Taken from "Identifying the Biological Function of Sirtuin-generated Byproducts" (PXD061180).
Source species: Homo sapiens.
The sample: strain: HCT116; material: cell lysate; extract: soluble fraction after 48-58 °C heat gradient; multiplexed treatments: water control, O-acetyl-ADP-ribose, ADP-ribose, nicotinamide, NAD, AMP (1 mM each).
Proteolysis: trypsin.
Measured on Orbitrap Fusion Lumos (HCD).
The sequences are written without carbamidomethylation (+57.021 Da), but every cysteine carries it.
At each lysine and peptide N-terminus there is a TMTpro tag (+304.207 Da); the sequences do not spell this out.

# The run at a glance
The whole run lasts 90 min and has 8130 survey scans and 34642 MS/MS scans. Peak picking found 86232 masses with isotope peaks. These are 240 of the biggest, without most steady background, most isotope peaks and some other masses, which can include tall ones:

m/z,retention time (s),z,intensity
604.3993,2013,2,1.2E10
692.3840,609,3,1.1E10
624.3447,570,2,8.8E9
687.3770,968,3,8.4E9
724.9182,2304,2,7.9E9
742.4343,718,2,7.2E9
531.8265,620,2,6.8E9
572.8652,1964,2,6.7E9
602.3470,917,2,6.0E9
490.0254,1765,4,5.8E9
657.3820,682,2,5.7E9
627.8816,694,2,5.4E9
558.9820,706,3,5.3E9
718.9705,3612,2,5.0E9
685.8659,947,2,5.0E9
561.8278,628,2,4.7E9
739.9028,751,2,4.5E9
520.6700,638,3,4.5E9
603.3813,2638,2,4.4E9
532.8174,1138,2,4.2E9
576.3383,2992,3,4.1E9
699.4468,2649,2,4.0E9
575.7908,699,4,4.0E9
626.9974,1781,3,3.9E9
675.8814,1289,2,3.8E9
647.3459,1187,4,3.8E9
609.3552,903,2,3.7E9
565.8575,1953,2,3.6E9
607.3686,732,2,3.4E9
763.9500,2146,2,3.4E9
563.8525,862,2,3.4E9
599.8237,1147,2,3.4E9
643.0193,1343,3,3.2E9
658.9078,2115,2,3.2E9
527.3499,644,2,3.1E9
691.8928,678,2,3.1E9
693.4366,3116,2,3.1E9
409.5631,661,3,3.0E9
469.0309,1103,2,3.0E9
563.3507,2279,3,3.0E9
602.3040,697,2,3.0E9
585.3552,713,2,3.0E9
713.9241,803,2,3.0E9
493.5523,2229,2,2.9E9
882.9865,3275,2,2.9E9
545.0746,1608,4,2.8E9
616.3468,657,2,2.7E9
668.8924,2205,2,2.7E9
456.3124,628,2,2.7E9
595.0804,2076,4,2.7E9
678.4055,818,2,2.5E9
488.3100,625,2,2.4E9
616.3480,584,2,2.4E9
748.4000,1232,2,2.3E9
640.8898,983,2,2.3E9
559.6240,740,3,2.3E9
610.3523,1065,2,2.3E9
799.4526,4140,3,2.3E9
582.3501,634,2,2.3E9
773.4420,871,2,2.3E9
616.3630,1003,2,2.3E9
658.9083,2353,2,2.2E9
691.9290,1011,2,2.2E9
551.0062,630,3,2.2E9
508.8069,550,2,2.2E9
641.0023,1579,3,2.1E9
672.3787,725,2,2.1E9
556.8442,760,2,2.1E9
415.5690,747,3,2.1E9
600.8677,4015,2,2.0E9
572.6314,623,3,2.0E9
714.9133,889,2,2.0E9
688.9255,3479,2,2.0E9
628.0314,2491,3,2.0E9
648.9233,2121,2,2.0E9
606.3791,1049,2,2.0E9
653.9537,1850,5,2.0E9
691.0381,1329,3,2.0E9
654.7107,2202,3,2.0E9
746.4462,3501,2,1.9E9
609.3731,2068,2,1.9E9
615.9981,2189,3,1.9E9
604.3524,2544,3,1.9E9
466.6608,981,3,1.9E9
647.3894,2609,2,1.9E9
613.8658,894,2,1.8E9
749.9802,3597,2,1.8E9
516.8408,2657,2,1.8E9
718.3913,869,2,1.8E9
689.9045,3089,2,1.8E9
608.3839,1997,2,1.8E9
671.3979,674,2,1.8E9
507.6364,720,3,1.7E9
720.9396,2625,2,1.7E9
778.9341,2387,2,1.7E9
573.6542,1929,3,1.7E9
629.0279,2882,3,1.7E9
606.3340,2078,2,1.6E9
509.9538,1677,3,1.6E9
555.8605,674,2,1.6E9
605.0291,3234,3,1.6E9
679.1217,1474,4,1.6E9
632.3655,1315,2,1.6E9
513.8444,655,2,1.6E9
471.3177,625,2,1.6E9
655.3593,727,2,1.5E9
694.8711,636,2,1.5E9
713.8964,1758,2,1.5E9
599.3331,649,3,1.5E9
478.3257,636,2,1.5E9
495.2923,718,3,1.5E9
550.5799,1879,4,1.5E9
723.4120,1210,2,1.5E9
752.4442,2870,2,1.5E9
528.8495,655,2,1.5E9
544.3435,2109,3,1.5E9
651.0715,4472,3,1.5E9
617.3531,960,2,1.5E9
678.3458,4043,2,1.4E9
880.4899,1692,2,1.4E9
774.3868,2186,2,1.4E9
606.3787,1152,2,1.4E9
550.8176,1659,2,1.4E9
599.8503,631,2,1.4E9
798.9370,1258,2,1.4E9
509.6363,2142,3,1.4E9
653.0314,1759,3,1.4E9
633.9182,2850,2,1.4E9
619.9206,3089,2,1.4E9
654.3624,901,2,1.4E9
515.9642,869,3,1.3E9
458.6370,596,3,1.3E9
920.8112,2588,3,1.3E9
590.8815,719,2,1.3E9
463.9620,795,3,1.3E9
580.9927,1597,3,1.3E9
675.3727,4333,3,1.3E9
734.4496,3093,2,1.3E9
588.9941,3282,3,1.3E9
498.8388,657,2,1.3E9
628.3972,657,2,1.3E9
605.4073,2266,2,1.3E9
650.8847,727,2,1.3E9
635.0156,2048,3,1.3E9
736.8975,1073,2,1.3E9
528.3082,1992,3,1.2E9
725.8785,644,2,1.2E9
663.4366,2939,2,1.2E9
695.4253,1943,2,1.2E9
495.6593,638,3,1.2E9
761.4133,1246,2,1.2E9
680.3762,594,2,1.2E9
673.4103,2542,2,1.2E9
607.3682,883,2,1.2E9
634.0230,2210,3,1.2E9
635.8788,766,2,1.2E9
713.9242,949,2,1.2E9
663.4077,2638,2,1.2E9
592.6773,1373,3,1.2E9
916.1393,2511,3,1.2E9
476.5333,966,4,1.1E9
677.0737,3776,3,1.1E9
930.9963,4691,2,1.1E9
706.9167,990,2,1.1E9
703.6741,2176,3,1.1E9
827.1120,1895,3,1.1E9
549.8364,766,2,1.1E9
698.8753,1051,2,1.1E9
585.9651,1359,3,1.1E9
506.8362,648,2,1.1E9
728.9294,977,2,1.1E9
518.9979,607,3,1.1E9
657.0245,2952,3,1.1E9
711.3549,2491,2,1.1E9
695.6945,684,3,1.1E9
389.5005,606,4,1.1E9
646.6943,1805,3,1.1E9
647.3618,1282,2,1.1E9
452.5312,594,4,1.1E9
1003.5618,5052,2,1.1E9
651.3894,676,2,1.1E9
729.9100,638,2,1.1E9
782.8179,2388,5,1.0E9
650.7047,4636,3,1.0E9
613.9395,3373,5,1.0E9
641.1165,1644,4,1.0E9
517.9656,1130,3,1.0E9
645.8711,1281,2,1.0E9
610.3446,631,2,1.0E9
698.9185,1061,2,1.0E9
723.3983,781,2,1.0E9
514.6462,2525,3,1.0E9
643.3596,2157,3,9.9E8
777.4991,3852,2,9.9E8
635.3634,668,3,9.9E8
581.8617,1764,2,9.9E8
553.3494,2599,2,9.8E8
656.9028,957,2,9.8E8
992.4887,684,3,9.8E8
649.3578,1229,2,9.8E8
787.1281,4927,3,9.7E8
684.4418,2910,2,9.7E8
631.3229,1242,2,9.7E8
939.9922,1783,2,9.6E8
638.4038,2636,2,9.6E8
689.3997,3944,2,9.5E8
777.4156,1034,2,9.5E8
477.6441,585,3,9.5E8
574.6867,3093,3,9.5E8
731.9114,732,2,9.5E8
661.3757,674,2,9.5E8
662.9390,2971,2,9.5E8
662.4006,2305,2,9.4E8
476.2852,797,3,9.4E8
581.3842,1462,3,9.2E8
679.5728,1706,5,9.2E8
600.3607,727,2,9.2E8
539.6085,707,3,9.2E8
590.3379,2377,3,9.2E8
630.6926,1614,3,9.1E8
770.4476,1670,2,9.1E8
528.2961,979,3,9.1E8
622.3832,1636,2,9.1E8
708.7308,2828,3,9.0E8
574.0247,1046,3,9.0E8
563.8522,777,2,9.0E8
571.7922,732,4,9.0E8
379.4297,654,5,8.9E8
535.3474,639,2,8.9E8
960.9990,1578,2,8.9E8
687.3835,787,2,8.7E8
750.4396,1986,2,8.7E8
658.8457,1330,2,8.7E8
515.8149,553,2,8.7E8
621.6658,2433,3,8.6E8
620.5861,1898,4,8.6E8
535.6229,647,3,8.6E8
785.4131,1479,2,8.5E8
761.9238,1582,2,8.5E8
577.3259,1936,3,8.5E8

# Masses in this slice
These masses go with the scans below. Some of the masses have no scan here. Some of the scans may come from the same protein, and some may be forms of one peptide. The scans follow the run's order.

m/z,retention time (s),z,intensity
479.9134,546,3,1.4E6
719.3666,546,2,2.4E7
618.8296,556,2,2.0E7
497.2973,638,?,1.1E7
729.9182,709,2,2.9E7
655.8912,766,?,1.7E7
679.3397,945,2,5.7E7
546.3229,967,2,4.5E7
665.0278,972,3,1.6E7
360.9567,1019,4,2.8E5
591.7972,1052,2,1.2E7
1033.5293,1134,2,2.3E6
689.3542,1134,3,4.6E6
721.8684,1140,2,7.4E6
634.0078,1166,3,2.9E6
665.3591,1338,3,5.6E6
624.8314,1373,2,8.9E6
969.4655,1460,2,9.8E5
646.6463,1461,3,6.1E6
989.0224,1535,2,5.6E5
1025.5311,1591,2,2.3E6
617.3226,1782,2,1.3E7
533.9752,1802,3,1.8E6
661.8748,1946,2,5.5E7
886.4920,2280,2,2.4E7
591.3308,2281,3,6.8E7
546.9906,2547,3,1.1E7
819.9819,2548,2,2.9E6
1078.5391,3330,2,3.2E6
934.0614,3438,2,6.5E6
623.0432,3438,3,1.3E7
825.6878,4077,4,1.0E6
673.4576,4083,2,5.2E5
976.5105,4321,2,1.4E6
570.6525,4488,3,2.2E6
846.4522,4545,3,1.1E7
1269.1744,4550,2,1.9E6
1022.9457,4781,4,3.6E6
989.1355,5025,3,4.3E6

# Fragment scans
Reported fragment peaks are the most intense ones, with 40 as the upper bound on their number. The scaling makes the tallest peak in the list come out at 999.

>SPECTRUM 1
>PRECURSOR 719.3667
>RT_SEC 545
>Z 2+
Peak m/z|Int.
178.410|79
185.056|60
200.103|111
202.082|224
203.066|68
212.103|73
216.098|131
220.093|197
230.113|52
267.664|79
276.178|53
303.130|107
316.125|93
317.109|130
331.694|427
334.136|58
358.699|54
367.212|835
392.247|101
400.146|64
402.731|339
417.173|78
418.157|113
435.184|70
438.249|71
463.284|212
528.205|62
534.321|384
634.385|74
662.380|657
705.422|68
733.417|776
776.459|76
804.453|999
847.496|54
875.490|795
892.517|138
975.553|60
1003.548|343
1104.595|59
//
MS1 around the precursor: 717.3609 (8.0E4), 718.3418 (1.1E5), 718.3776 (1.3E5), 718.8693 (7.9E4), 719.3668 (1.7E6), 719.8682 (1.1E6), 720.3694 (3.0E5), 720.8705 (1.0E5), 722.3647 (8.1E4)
Call: SAAQAAAQTNSN, probability 99%
Assignments: 220.093 (y2), 334.136 (y3), 435.184 (y4), 392.247 (b1), 463.284 (b2), 534.321 (b3), 662.380 (b4), 733.417 (b5), 804.453 (b6), 875.490 (b7), 1003.548 (b8), 1104.595 (b9), 202.082 (y2-18), 203.066 (y2-17), 316.125 (y3-18), 317.109 (y3-17), 417.173 (y4-18), 418.157 (y4-17), 634.385 (a4), 705.422 (a5), 776.459 (a6), 847.496 (a7), 975.553 (a8), 200.103 (internal AQ), 212.103 (internal QT-18), 216.098 (internal TN), 230.113 (internal QT), 303.130 (internal TNS)

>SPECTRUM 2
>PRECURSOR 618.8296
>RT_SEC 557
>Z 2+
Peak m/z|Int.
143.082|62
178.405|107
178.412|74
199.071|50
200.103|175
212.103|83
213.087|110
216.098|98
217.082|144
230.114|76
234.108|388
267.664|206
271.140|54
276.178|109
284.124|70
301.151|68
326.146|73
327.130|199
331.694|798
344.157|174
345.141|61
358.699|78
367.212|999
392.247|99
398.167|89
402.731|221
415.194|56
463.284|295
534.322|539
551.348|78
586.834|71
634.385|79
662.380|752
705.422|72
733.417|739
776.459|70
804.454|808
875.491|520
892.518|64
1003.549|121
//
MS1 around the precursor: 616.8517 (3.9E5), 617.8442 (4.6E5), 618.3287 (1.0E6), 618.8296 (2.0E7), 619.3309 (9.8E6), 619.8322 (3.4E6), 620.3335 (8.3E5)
Against scan 1, the neutral mass is about 201.07 Da lighter. Recurring here: scan 1's b1, b2, b3, b4, b5, b6, b7 and b8. Moved by the same mass: that scan's y4 to 234.108 (y2 here).
Call: SAAQAAAQTN, probability 99%
Assignments: 234.108 (y2), 392.247 (b1), 463.284 (b2), 534.322 (b3), 662.380 (b4), 733.417 (b5), 804.454 (b6), 875.491 (b7), 1003.549 (b8), 216.098 (y2-18), 217.082 (y2-17), 344.157 (y3-18), 345.141 (y3-17), 415.194 (y4-18), 634.385 (a4), 705.422 (a5), 776.459 (a6), 143.082 (internal AA), 200.103 (internal AQ), 212.103 (internal QT-18), 230.114 (internal QT), 271.140 (internal AAQ), 301.151 (internal AQT)

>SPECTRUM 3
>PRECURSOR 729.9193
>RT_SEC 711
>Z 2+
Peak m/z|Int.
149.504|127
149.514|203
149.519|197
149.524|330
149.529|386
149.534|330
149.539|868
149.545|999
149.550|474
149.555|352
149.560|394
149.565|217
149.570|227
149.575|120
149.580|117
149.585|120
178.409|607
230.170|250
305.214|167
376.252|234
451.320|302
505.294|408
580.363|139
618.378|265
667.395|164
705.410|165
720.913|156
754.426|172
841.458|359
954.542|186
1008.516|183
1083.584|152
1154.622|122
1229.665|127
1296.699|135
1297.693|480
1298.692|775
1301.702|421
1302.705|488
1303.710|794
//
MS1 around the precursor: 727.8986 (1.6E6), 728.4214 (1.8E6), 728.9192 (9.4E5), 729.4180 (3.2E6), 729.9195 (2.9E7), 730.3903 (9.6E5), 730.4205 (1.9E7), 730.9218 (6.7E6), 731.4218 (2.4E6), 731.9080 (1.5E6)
Call: AEISSSEK, probability 99%
Assignments: 451.320 (y1), 580.363 (y2), 667.395 (y3), 754.426 (y4), 841.458 (y5), 954.542 (y6), 1083.584 (y7), 376.252 (b1), 505.294 (b2), 618.378 (b3), 705.410 (b4), 1008.516 (b7), 720.913 (p-18^2), 305.214 (whole tag)

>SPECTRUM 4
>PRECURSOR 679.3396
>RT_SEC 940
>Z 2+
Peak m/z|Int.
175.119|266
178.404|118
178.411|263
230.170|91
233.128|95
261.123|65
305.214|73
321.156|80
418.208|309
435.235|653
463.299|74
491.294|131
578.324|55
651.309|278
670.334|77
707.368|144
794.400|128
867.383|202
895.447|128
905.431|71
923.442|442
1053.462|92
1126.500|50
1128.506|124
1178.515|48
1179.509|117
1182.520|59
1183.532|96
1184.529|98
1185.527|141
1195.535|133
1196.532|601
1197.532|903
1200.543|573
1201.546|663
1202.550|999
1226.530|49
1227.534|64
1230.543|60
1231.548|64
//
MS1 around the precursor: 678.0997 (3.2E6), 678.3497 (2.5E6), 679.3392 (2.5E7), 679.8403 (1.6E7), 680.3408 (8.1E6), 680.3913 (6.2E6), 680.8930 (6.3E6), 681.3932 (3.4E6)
Call: WSESEPYR, probability 99%
Assignments: 175.119 (y1), 435.235 (y3), 651.309 (y5), 867.383 (y7), 491.294 (b1), 578.324 (b2), 707.368 (b3), 794.400 (b4), 923.442 (b5), 321.156 (y2-17), 418.208 (y3-17), 905.431 (b5-18), 463.299 (a1), 895.447 (a5), 670.334 (p-18^2), 305.214 (whole tag)

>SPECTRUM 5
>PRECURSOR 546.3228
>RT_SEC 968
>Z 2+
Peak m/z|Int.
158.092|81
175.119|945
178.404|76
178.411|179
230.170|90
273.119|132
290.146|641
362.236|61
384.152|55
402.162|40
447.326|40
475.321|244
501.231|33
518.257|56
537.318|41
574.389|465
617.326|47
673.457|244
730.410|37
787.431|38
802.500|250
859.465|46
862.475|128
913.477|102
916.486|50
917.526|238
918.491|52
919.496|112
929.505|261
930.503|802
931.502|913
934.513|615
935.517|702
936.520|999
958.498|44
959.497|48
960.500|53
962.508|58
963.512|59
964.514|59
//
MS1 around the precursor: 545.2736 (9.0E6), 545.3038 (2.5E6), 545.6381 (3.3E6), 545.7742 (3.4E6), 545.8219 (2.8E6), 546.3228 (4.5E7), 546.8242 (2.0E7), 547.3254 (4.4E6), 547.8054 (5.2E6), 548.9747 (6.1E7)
Call: GLVVEDR, probability 99%
Assignments: 175.119 (y1), 290.146 (y2), 518.257 (y4), 617.326 (y5), 730.410 (y6), 362.236 (b1), 475.321 (b2), 574.389 (b3), 673.457 (b4), 802.500 (b5), 917.526 (b6), 158.092 (y1-17), 273.119 (y2-17), 402.162 (y3-17), 501.231 (y4-17), 447.326 (a2), 537.318 (p-18^2)

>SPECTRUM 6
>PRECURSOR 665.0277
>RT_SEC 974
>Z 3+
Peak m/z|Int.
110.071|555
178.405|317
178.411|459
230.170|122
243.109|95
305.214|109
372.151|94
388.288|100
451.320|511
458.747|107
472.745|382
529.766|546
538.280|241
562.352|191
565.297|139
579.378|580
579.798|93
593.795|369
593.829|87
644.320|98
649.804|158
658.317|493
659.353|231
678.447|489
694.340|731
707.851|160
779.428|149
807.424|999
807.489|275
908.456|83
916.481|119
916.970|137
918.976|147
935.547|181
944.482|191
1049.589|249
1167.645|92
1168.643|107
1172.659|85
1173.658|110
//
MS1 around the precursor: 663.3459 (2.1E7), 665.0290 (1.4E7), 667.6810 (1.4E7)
Call: MEELHNQEVQK, probability 99%
Assignments: 451.320 (y1), 579.378 (y2), 678.447 (y3), 807.489 (y4), 935.547 (y5), 1049.589 (y6), 593.829 (y7^2), 565.297 (b2), 694.340 (b3), 807.424 (b4), 944.482 (b5), 472.745 (b5^2), 529.766 (b6^2), 593.795 (b7^2), 658.317 (b8^2), 707.851 (b9^2), 562.352 (y2-17), 1168.643 (y7-18), 649.804 (b8-17^2), 779.428 (a4), 659.353 (p-17^3), 243.109 (internal NQ), 372.151 (internal NQE), 110.071 (imm H), 305.214 (whole tag)

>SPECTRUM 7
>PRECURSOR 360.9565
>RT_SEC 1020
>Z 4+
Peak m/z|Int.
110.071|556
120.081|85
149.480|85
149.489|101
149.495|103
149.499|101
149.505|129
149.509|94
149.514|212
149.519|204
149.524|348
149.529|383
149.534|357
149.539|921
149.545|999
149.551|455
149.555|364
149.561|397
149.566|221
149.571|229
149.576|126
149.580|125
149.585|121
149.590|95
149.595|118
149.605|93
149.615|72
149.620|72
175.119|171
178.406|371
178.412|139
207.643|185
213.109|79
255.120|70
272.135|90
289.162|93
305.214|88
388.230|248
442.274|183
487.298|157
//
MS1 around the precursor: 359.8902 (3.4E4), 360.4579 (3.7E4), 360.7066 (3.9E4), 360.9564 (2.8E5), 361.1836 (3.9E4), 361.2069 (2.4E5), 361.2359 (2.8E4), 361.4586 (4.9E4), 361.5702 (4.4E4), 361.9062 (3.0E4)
Call: HLFDHVVNR, probability 85%; else something else, probability 15%
Assignments: 175.119 (y1), 289.162 (y2), 388.230 (y3), 487.298 (y4), 442.274 (b1), 272.135 (y2-17), 110.071 (imm H), 120.081 (imm F), 305.214 (whole tag)

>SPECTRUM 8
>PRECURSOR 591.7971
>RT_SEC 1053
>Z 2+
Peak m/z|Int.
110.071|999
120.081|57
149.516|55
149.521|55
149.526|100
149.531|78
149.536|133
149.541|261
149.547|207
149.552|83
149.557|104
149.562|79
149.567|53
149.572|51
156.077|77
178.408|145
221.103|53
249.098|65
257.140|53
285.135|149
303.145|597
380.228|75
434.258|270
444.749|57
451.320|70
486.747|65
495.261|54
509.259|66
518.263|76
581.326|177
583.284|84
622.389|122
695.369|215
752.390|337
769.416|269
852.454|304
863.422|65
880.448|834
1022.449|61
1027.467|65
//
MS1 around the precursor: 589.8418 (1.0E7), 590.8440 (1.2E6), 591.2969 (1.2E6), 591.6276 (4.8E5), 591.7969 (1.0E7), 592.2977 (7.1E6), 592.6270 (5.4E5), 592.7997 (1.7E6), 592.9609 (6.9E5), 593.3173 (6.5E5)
Call: EFNGQHF, probability 98%
Assignments: 303.145 (y2), 434.258 (b1), 581.326 (b2), 695.369 (b3), 752.390 (b4), 880.448 (b5), 509.259 (b6^2), 285.135 (y2-18), 863.422 (b5-17), 852.454 (a5), 583.284 (p-17^2), 110.071 (imm H), 120.081 (imm F)

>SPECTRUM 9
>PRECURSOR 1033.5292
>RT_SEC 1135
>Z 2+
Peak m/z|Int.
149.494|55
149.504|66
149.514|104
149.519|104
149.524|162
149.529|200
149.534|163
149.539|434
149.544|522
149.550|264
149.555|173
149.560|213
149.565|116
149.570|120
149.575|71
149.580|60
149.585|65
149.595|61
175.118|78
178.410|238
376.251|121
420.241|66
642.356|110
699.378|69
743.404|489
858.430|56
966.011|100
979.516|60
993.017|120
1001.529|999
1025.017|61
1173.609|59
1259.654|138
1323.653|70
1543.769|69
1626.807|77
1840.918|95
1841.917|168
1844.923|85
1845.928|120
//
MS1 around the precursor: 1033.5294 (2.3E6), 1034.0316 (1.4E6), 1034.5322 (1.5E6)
Call: AM[Oxidation]NQQTTLDTPQLER, probability 99%
Assignments: 175.118 (y1), 642.356 (y5), 743.404 (y6), 858.430 (y7), 1173.609 (y10), 1543.769 (y13), 376.251 (b1), 1323.653 (b9), 1626.807 (y14-64), 1259.654 (b9-64), 1001.529 (p-64^2), 1025.017 (p-17^2)

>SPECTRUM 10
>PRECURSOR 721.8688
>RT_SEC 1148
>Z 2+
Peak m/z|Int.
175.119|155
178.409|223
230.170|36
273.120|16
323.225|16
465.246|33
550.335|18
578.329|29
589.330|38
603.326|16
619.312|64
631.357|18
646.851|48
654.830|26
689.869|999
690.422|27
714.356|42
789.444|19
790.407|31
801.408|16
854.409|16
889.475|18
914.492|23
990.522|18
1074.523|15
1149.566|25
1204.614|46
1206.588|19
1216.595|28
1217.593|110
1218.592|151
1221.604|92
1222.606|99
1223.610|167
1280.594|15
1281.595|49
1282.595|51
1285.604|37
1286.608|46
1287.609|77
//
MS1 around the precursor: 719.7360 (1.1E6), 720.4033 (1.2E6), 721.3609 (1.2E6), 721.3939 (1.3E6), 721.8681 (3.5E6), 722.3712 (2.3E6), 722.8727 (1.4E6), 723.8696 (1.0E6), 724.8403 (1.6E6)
Call: CLM[Oxidation]EVTVDR, probability 90%
Assignments: 175.119 (y1), 589.330 (y5), 465.246 (b1), 578.329 (b2), 854.409 (b4), 273.120 (y2-17), 801.408 (y7-64), 914.492 (y8-64), 790.407 (b4-64), 889.475 (b5-64), 990.522 (b6-64), 1204.614 (b8-64), 550.335 (a2), 689.869 (p-64^2)

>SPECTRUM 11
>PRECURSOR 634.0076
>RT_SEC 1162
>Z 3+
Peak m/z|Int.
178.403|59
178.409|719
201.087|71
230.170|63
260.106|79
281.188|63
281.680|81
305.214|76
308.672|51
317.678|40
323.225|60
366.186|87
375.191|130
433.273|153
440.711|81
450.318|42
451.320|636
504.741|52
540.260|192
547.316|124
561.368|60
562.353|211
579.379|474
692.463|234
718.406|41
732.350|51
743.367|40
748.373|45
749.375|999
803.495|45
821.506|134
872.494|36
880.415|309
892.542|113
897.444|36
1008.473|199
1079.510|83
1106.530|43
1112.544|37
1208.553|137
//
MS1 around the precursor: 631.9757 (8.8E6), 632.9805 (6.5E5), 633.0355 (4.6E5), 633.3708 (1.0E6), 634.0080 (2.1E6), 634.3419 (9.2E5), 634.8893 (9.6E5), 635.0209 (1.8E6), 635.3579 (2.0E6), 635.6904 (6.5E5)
Call: QNSDMQAELQK, probability 99%
Assignments: 451.320 (y1), 579.379 (y2), 692.463 (y3), 821.506 (y4), 892.542 (y5), 433.273 (b1), 547.316 (b2), 749.375 (b4), 880.415 (b5), 1008.473 (b6), 1079.510 (b7), 1208.553 (b8), 561.368 (y2-18), 562.353 (y2-17), 281.680 (y2-17^2), 803.495 (y4-18), 732.350 (b4-17), 201.087 (internal AE), 260.106 (internal MQ), 305.214 (whole tag)

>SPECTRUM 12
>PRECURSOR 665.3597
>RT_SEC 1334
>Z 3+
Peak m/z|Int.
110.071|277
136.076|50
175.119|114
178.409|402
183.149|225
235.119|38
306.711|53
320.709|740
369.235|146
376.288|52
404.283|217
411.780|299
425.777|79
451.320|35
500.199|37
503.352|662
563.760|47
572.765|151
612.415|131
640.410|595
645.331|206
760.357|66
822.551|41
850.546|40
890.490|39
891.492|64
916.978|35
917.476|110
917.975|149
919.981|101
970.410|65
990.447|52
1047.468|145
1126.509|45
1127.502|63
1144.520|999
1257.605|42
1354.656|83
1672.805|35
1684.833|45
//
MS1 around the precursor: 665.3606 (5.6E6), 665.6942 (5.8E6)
Call: VVHPLPGTEDQLNDR, probability 99%
Assignments: 175.119 (y1), 645.331 (y5), 760.357 (y6), 990.447 (y8), 1047.468 (y9), 1144.520 (y10), 572.765 (y10^2), 1257.605 (y11), 1354.656 (y12), 404.283 (b1), 503.352 (b2), 640.410 (b3), 320.709 (b3^2), 369.235 (b4^2), 850.546 (b5), 425.777 (b5^2), 1126.509 (y10-18), 1127.502 (y10-17), 563.760 (y10-18^2), 376.288 (a1), 612.415 (a3), 822.551 (a5), 235.119 (internal HP), 500.199 (internal PGTED), 110.071 (imm H)

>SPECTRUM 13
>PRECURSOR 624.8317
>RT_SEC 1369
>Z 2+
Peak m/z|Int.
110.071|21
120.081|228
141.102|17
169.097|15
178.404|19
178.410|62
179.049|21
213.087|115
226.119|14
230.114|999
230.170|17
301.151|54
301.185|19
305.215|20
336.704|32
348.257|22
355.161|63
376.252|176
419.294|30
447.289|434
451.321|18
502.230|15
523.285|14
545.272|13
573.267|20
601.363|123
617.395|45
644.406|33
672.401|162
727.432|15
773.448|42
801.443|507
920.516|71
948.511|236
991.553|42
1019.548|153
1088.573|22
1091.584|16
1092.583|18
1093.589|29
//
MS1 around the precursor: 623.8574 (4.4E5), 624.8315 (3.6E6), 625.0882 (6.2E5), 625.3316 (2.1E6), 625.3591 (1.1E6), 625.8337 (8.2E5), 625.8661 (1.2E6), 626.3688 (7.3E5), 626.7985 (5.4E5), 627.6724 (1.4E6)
Call: AAPGAEFAPN, probability 99%
Assignments: 230.114 (y2), 301.151 (y3), 376.252 (b1), 447.289 (b2), 601.363 (b4), 672.401 (b5), 801.443 (b6), 948.511 (b7), 1019.548 (b8), 213.087 (y2-17), 348.257 (a1), 419.294 (a2), 644.406 (a5), 773.448 (a6), 920.516 (a7), 991.553 (a8), 141.102 (internal AP-28), 169.097 (internal AP), 226.119 (internal APG), 355.161 (internal PGAE), 502.230 (internal PGAEF), 573.267 (internal PGAEFA), 120.081 (imm F), 305.215 (whole tag)

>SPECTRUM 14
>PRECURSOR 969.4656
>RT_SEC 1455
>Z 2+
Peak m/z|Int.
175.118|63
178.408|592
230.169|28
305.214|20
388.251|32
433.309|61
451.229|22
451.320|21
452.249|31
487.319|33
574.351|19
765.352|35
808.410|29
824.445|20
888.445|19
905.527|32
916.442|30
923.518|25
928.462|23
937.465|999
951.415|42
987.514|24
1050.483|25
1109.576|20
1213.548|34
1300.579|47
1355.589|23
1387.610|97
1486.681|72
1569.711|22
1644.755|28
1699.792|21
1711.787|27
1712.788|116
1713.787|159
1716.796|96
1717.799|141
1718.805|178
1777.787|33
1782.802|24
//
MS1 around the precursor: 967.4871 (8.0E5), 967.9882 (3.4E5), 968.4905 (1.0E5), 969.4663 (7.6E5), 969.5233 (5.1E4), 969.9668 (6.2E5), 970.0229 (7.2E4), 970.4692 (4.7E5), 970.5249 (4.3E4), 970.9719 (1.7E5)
Call: M[Oxidation]VSSYVGENAEFER, probability 99%
Assignments: 175.118 (y1), 451.229 (y3), 765.352 (y6), 951.415 (y8), 1050.483 (y9), 1213.548 (y10), 1300.579 (y11), 1387.610 (y12), 1486.681 (y13), 452.249 (b1), 888.445 (b5), 987.514 (b6), 487.319 (b2-64), 574.351 (b3-64), 824.445 (b5-64), 923.518 (b6-64), 1109.576 (b8-64), 937.465 (p-64^2), 305.214 (whole tag)

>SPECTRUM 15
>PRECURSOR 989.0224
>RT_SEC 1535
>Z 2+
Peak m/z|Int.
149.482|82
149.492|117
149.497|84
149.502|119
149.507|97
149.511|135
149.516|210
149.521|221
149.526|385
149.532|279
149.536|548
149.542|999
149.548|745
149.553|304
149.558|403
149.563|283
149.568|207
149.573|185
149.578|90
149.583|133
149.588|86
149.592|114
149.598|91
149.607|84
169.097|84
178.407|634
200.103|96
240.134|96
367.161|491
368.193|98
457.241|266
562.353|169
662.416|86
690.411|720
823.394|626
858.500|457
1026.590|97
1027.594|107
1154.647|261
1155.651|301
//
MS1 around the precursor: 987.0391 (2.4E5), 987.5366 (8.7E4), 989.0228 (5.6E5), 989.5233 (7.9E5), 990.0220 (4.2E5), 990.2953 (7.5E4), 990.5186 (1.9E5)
Call: unidentified

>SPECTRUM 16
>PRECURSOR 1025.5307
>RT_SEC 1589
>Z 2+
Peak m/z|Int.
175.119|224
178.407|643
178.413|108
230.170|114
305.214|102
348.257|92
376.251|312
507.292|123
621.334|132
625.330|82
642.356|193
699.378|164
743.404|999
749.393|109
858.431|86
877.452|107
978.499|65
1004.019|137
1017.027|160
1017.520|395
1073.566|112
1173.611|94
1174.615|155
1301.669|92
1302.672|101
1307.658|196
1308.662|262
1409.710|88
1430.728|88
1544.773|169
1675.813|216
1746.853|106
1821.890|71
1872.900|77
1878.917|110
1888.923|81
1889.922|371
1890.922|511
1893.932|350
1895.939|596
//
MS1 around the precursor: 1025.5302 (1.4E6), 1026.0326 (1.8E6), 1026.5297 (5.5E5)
Relative to scan 9, the neutral mass is about 16.00 Da lighter. Recurring here: scan 9's b1, y1, y5, y6, y7 and y10. Shifted by that mass: that scan's b9 to 1307.658.
Call: AMNQQTTLDTPQLER, probability 99%
Assignments: 175.119 (y1), 642.356 (y5), 743.404 (y6), 858.431 (y7), 1173.611 (y10), 1301.669 (y11), 376.251 (b1), 507.292 (b2), 621.334 (b3), 749.393 (b4), 877.452 (b5), 978.499 (b6), 1307.658 (b9), 625.330 (y5-17), 1174.615 (b8-18), 348.257 (a1), 1017.027 (p-17^2), 305.214 (whole tag), 1302.672 (y11 iso1), 1308.662 (b9 iso1)

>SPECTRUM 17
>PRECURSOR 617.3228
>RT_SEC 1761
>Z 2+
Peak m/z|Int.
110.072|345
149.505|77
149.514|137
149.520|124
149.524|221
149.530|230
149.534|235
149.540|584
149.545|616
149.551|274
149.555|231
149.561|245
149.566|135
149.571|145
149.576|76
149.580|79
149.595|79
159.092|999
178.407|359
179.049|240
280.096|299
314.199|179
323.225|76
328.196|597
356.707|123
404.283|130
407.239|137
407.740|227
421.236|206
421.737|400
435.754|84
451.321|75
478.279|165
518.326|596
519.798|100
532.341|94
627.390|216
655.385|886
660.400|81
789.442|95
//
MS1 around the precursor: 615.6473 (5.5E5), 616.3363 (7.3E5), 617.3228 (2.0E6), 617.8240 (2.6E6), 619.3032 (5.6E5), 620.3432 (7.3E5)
Call: VNHWLTC, probability 98%
Assignments: 179.049 (y1), 280.096 (y2), 404.283 (b1), 518.326 (b2), 655.385 (b3), 421.236 (b4^2), 627.390 (a3), 110.072 (imm H), 159.092 (imm W)

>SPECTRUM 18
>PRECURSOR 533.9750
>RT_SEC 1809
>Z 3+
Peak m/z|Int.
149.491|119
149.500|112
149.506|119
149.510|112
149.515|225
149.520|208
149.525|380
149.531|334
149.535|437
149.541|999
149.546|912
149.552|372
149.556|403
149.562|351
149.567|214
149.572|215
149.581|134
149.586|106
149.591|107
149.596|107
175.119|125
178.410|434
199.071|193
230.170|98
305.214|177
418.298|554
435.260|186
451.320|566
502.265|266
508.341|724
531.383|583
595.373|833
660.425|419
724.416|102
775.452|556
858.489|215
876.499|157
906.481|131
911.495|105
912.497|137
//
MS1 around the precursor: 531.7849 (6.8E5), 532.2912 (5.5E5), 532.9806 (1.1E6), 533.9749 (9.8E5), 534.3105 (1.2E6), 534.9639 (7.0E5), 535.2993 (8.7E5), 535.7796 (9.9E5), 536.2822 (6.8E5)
Call: LLEDTESGK, probability 99%
Assignments: 451.320 (y1), 508.341 (y2), 595.373 (y3), 724.416 (y4), 418.298 (b1), 531.383 (b2), 660.425 (b3), 775.452 (b4), 876.499 (b5), 858.489 (b5-18), 305.214 (whole tag)

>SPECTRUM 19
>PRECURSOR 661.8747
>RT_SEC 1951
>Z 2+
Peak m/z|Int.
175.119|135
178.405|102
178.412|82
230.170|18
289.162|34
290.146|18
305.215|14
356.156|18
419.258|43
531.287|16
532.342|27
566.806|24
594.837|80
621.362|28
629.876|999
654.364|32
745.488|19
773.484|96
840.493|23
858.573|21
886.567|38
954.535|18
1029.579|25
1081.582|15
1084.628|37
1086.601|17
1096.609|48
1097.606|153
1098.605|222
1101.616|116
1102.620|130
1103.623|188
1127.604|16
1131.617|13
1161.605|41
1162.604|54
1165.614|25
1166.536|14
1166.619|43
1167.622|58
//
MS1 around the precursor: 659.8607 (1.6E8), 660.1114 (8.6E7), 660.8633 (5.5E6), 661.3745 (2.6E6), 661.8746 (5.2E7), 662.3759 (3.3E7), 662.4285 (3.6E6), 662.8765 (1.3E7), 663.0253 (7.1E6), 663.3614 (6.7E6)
Call: NLQLLM[Oxidation]DR, probability 90%
Assignments: 175.119 (y1), 290.146 (y2), 419.258 (b1), 532.342 (b2), 773.484 (b4), 886.567 (b5), 840.493 (y7-64), 1084.628 (b7-64), 745.488 (a4), 858.573 (a5), 629.876 (p-64^2), 305.215 (whole tag)

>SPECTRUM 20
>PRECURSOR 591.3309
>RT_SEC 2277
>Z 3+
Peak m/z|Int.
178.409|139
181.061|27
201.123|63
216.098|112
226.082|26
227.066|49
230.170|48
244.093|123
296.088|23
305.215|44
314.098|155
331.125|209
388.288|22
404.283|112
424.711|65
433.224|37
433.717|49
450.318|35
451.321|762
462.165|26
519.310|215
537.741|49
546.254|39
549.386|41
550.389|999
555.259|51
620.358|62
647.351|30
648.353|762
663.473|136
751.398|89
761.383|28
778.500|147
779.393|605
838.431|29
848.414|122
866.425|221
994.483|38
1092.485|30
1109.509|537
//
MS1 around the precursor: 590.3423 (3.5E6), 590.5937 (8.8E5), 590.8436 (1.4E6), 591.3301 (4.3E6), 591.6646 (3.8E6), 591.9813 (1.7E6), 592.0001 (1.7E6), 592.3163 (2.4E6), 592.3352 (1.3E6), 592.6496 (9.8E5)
Call: VDEMSQDIVK, probability 99%
Assignments: 451.321 (y1), 550.389 (y2), 663.473 (y3), 778.500 (y4), 404.283 (b1), 519.310 (b2), 648.353 (b3), 779.393 (b4), 866.425 (b5), 994.483 (b6), 1109.509 (b7), 761.383 (b4-18), 848.414 (b5-18), 1092.485 (b7-17), 620.358 (a3), 751.398 (a4), 838.431 (a5), 216.098 (internal SQ), 244.093 (internal QD), 331.125 (internal SQD), 462.165 (internal MSQD), 305.215 (whole tag)

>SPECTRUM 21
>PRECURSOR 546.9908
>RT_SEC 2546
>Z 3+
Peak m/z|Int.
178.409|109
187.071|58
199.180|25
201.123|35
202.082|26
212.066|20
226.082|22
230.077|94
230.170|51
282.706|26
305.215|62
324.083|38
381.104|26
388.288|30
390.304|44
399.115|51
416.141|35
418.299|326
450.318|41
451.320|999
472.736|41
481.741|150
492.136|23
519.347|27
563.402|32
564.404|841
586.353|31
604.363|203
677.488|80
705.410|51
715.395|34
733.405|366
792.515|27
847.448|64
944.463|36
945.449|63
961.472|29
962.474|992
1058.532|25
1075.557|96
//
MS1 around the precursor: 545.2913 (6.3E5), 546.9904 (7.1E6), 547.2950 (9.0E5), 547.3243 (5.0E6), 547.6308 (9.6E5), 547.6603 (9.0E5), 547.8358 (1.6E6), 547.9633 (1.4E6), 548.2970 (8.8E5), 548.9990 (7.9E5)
Call: LEGENDLLK, probability 99%
Assignments: 451.320 (y1), 564.404 (y2), 282.706 (y2^2), 677.488 (y3), 792.515 (y4), 418.299 (b1), 604.363 (b3), 733.405 (b4), 847.448 (b5), 962.474 (b6), 1075.557 (b7), 586.353 (b3-18), 715.395 (b4-18), 944.463 (b6-18), 945.449 (b6-17), 1058.532 (b7-17), 390.304 (a1), 519.347 (a2), 705.410 (a4), 187.071 (internal EG), 202.082 (internal ND-28), 230.077 (internal ND), 416.141 (internal GEND), 305.215 (whole tag)

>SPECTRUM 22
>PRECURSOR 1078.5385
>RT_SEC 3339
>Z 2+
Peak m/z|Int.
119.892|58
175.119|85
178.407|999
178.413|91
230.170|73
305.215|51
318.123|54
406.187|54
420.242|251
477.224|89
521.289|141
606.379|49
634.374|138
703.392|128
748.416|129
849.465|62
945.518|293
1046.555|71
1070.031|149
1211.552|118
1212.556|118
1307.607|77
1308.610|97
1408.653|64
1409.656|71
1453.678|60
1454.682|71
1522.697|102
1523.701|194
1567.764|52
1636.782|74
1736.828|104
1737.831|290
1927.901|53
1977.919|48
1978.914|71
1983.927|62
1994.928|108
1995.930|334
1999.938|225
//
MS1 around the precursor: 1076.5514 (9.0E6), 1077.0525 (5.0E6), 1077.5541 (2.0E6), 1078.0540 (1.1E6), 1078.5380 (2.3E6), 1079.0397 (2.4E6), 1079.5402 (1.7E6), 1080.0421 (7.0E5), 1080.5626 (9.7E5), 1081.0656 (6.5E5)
Call: DTINTSCDIELLAACR, probability 99%
Assignments: 175.119 (y1), 406.187 (y3), 477.224 (y4), 703.392 (y6), 945.518 (y8), 1307.607 (y11), 1408.653 (y12), 1522.697 (y13), 1736.828 (y15), 420.242 (b1), 521.289 (b2), 634.374 (b3), 748.416 (b4), 849.465 (b5), 1211.552 (b8), 1453.678 (b10), 318.123 (y2-17), 606.379 (a3), 1070.031 (p-17^2), 305.215 (whole tag), 1212.556 (b8 iso1), 1308.610 (y11 iso1), 1409.656 (y12 iso1), 1454.682 (b10 iso1)

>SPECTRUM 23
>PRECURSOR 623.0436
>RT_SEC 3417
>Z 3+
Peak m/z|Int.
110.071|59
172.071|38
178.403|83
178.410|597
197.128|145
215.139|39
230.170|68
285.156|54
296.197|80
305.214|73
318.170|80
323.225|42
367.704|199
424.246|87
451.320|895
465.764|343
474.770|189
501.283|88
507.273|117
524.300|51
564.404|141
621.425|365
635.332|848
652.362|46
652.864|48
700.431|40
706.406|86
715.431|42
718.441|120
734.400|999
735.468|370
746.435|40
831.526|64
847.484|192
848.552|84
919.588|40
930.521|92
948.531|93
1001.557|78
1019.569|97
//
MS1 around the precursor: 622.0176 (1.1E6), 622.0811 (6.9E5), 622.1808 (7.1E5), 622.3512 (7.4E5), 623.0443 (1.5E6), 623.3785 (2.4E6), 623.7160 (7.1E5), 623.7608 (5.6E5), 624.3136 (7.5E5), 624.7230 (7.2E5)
Call: SDQVITAINGIK, probability 99%
Assignments: 451.320 (y1), 564.404 (y2), 621.425 (y3), 735.468 (y4), 848.552 (y5), 919.588 (y6), 507.273 (b2), 635.332 (b3), 734.400 (b4), 847.484 (b5), 948.531 (b6), 1019.569 (b7), 718.441 (y4-17), 831.526 (y5-17), 930.521 (b6-18), 1001.557 (b7-18), 706.406 (a4), 172.071 (internal NG), 197.128 (internal IT-18), 215.139 (internal IT), 285.156 (internal ING), 305.214 (whole tag)

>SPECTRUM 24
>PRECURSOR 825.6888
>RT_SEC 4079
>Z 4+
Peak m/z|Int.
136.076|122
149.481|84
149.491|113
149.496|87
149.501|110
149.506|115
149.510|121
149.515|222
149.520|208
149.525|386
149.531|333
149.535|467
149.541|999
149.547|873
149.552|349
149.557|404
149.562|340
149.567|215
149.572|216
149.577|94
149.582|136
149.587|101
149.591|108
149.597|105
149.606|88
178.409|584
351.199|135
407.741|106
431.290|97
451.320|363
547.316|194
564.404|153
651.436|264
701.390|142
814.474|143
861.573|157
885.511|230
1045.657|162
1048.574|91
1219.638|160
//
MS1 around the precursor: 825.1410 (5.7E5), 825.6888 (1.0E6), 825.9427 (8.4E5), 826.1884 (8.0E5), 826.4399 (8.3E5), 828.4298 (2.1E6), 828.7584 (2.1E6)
Call: QNPGLAYGNPYSGIQESSSPSPLSIK, probability 90%
Assignments: 451.320 (y1), 564.404 (y2), 651.436 (y3), 861.573 (y5), 431.290 (y5^2), 1045.657 (y7), 547.316 (b2), 701.390 (b4), 814.474 (b5), 885.511 (b6), 1048.574 (b7), 1219.638 (b9), 136.076 (imm Y)

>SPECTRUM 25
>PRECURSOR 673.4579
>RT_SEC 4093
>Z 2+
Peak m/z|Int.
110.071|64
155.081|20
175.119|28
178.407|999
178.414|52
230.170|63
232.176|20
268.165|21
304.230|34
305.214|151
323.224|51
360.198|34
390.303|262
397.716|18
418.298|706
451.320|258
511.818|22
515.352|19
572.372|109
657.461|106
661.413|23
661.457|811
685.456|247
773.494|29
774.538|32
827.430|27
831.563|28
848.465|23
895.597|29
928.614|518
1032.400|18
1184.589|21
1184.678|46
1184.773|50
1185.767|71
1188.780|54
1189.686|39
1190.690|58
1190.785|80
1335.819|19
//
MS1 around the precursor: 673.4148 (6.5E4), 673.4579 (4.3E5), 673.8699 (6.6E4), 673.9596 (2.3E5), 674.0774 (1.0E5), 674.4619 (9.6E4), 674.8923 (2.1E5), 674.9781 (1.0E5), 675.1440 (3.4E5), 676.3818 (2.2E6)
Call: LPGIPIK, probability 95%
Assignments: 451.320 (y1), 661.457 (y3), 774.538 (y4), 831.563 (y5), 928.614 (y6), 418.298 (b1), 515.352 (b2), 572.372 (b3), 685.456 (b4), 895.597 (b6), 390.303 (a1), 657.461 (a4), 155.081 (internal PG), 268.165 (internal PGI), 305.214 (whole tag)

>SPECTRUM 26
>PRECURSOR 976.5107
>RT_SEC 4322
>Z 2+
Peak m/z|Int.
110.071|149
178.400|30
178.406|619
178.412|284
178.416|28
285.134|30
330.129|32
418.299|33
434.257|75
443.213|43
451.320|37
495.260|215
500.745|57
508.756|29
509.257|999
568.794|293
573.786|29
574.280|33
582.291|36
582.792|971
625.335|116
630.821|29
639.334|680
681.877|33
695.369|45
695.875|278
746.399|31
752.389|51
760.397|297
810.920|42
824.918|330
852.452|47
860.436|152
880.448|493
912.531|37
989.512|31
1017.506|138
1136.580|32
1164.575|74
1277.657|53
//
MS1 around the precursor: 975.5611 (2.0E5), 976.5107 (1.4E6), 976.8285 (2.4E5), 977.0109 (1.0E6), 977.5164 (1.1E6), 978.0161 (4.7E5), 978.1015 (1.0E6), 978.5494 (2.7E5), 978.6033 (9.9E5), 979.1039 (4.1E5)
Relative to scan 8, the neutral mass is about 769.43 Da heavier. Shared peaks include that scan's b1, b3, b4 and b5.
Call: EFNGQHFILEEAIT, probability 99%
Assignments: 434.257 (b1), 695.369 (b3), 752.389 (b4), 880.448 (b5), 1017.506 (b6), 1164.575 (b7), 582.792 (b7^2), 1277.657 (b8), 639.334 (b8^2), 695.875 (b9^2), 760.397 (b10^2), 824.918 (b11^2), 860.436 (b12^2), 573.786 (b7-18^2), 574.280 (b7-17^2), 630.821 (b8-17^2), 852.452 (a5), 989.512 (a6), 1136.580 (a7), 285.134 (internal HF), 330.129 (internal EEA), 443.213 (internal LEEA), 110.071 (imm H)

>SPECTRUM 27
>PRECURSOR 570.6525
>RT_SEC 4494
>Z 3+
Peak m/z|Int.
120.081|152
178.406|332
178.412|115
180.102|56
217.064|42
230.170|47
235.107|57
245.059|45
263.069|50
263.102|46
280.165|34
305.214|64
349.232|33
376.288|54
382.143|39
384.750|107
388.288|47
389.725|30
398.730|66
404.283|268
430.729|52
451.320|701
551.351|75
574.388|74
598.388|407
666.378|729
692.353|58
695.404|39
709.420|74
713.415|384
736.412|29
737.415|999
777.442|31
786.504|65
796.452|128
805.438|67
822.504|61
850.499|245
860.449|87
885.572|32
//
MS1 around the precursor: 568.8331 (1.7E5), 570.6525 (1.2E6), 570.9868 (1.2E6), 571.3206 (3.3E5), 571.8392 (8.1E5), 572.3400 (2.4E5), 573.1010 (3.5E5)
Call: unassigned

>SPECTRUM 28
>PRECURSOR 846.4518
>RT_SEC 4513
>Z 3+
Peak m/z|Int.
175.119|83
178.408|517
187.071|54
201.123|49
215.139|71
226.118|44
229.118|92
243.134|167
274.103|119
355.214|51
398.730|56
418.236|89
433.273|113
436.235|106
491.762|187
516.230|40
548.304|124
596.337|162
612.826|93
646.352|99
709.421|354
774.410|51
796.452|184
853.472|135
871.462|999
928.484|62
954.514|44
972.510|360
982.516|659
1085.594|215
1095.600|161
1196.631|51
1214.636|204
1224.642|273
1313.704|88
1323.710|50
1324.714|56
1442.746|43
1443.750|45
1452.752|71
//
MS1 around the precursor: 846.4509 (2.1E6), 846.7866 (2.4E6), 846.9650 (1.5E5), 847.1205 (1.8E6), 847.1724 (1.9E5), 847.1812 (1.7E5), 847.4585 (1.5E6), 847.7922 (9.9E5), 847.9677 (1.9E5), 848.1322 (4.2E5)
Call: QYLSGELEVELTPQGTLAER, probability 99%
Assignments: 175.119 (y1), 646.352 (y6), 774.410 (y7), 871.462 (y8), 436.235 (y8^2), 972.510 (y9), 1085.594 (y10), 1214.636 (y11), 1313.704 (y12), 1442.746 (y13), 433.273 (b1), 596.337 (b2), 709.421 (b3), 796.452 (b4), 853.472 (b5), 982.516 (b6), 1095.600 (b7), 1224.642 (b8), 1323.710 (b9), 1452.752 (b10), 1196.631 (y11-18), 954.514 (a6), 187.071 (internal GE), 201.123 (internal LS), 215.139 (internal LT), 226.118 (internal PQ), 229.118 (internal EV), 243.134 (internal EL), 274.103 (internal SGE), 1324.714 (b9 iso1), 1443.750 (y13 iso1)

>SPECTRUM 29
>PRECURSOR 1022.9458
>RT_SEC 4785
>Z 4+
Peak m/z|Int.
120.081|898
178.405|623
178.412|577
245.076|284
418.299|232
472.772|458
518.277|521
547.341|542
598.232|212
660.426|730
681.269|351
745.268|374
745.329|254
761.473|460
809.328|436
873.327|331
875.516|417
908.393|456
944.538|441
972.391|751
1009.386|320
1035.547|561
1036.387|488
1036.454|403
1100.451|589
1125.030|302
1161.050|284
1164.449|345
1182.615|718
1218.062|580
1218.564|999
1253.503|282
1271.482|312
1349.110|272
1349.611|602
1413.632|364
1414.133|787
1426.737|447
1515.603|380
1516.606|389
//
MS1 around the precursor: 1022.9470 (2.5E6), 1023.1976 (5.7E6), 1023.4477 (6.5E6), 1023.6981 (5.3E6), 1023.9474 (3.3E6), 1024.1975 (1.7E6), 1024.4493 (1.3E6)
Call: LEITNCFPFPQHTEDDADFDEVQYQM[Oxidation]EMM[Dioxidation]R, probability 45%; else LEITNCFPFPQHTEDDADFDEVQYQMEM[Dioxidation]M[Oxidation]R, probability 25%; else LEITNCFPFPQHTEDDADFDEVQYQM[Oxidation]EM[Dioxidation]MR, probability 20%
Assignments (first sequence): 598.232 (y4), 745.268 (y5), 873.327 (y6), 1036.387 (y7), 1164.449 (y8), 418.299 (b1), 547.341 (b2), 660.426 (b3), 761.473 (b4), 875.516 (b5), 1035.547 (b6), 1182.615 (b7), 1426.737 (b9), 1125.030 (b16^2), 1218.062 (b18^2), 1349.110 (b20^2), 1413.632 (b21^2), 681.269 (y5-64), 809.328 (y6-64), 972.391 (y7-64), 1100.451 (y8-64), 245.076 (internal ED), 120.081 (imm F), 1218.564 (b18^2 iso1), 1349.611 (b20^2 iso1), 1414.133 (b21^2 iso1)

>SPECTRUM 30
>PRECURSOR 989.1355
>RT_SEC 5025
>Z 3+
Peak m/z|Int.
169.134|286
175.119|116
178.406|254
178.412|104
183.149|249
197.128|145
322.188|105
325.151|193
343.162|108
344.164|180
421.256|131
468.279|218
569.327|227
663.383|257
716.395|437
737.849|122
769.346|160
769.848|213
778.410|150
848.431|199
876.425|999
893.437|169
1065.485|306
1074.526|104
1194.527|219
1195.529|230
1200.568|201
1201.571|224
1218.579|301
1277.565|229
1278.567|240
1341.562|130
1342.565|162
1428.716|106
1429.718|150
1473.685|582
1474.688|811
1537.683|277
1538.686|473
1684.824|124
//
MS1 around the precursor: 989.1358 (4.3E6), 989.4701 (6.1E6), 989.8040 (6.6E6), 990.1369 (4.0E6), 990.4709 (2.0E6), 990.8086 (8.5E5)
Call: YTFCPTGSPIPVM[Oxidation]EGDDDIEVFR, probability 99%
Assignments: 175.119 (y1), 322.188 (y2), 421.256 (y3), 663.383 (y5), 778.410 (y6), 893.437 (y7), 1065.485 (y9), 1194.527 (y10), 1341.562 (y11), 1537.683 (y13), 769.346 (y13^2), 468.279 (b1), 569.327 (b2), 716.395 (b3), 876.425 (b4), 1074.526 (b6), 1218.579 (b8), 1428.716 (b10), 1277.565 (y11-64), 1473.685 (y13-64), 1200.568 (b8-18), 848.431 (a4), 169.134 (internal PV-28), 197.128 (internal PV), 343.162 (internal PTGS), 344.164 (internal PVM[Oxidation]), 769.848 (y13^2 iso1), 1195.529 (y10 iso1), 1201.571 (b8-18 iso1), 1278.567 (y11-64 iso1), 1342.565 (y11 iso1), 1429.718 (b10 iso1), 1474.688 (y13-64 iso1), 1538.686 (y13 iso1)

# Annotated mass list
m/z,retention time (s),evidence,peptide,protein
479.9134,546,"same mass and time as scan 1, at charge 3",SAAQAAAQTNSN,SERBP1
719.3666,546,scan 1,SAAQAAAQTNSN,SERBP1
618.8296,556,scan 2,SAAQAAAQTN,SERBP1
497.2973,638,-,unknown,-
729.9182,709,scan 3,AEISSSEK,UBR5
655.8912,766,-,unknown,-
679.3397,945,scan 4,WSESEPYR,UBR5
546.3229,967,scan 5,GLVVEDR,EIF3H
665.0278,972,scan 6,MEELHNQEVQK,NONO
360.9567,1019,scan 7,HLFDHVVNR,MYO6
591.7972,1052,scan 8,EFNGQHF,OXCT1
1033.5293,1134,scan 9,AM[Oxidation]NQQTTLDTPQLER,UBR5
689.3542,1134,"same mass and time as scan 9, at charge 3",AM[Oxidation]NQQTTLDTPQLER,UBR5
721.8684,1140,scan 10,CLM[Oxidation]EVTVDR,UBR5
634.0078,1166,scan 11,QNSDMQAELQK,CALCOCO2
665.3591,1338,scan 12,VVHPLPGTEDQLNDR,UBR5
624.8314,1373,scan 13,AAPGAEFAPN,NONO
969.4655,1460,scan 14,M[Oxidation]VSSYVGENAEFER,OXCT1
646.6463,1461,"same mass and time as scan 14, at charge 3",M[Oxidation]VSSYVGENAEFER,OXCT1
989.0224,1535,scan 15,unknown,-
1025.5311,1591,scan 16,AMNQQTTLDTPQLER,UBR5
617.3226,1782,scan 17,VNHWLTC,MYO6
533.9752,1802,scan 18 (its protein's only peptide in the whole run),LLEDTESGK,CABIN1 (rests on one peptide)
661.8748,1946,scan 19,NLQLLM[Oxidation]DR,EIF3H
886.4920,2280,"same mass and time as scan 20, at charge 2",VDEMSQDIVK,EIF3H
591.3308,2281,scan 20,VDEMSQDIVK,EIF3H
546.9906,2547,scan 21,LEGENDLLK,CALCOCO2
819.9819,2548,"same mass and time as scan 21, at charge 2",LEGENDLLK,CALCOCO2
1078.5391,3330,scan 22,DTINTSCDIELLAACR,MYO6
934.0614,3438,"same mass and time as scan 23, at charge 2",SDQVITAINGIK,PNPT1
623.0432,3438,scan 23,SDQVITAINGIK,PNPT1
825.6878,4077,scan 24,QNPGLAYGNPYSGIQESSSPSPLSIK,CALCOCO2
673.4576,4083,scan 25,LPGIPIK,PNPT1
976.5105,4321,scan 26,EFNGQHFILEEAIT,OXCT1
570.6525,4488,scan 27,unknown,-
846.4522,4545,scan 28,QYLSGELEVELTPQGTLAER,OXCT1
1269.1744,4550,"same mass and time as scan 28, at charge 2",QYLSGELEVELTPQGTLAER,OXCT1
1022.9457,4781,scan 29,LEITNCFPFPQHTEDDADFDEVQYQM[Oxidation]EMM[Dioxidation]R (site uncertain),EIF3H
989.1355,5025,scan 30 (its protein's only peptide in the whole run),YTFCPTGSPIPVM[Oxidation]EGDDDIEVFR,CLN5 (rests on one peptide)

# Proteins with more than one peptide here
- Scans 1 and 2: 2 peptides of SERPINE1 mRNA-binding protein 1 (SERBP1, Q8NC51). These scans cover residues 53-64 of its 408 residues.
- Scans 3, 4, 9, 10, 12 and 16: 5 peptides of E3 ubiquitin-protein ligase UBR5 (UBR5, O95071). These scans cover residues 7-21, 395-402, 1142-1149, 1960-1974 and 2084-2092 of its 2799 residues.
- Scans 5, 19, 20 and 29: 4 peptides of Eukaryotic translation initiation factor 3 subunit H (EIF3H, O15372). These scans cover residues 69-105 and 242-259 of its 352 residues.
- Scans 6 and 13: 2 peptides of Non-POU domain-containing octamer-binding protein (NONO, Q15233). These scans cover residues 326-336 and 457-466 of its 471 residues.
- Scans 7, 17 and 22: 3 peptides of Unconventional myosin-VI (MYO6, Q9UM54). These scans cover residues 430-438, 784-790 and 1096-1111 of its 1294 residues.
- Scans 8, 14, 26 and 28: 4 peptides of Succinyl-CoA:3-ketoacid coenzyme A transferase 1, mitochondrial (OXCT1, P55809). These scans cover residues 111-144 and 191-204 of its 520 residues.
- Scans 11, 21 and 24: 3 peptides of Calcium-binding and coiled-coil domain-containing protein 2 (CALCOCO2, Q13137). These scans cover residues 169-179, 331-339 and 370-395 of its 446 residues.
- Scans 23 and 25: 2 peptides of Polyribonucleotide nucleotidyltransferase 1, mitochondrial (PNPT1, Q8TCS8). These scans cover residues 408-419 and 563-569 of its 783 residues.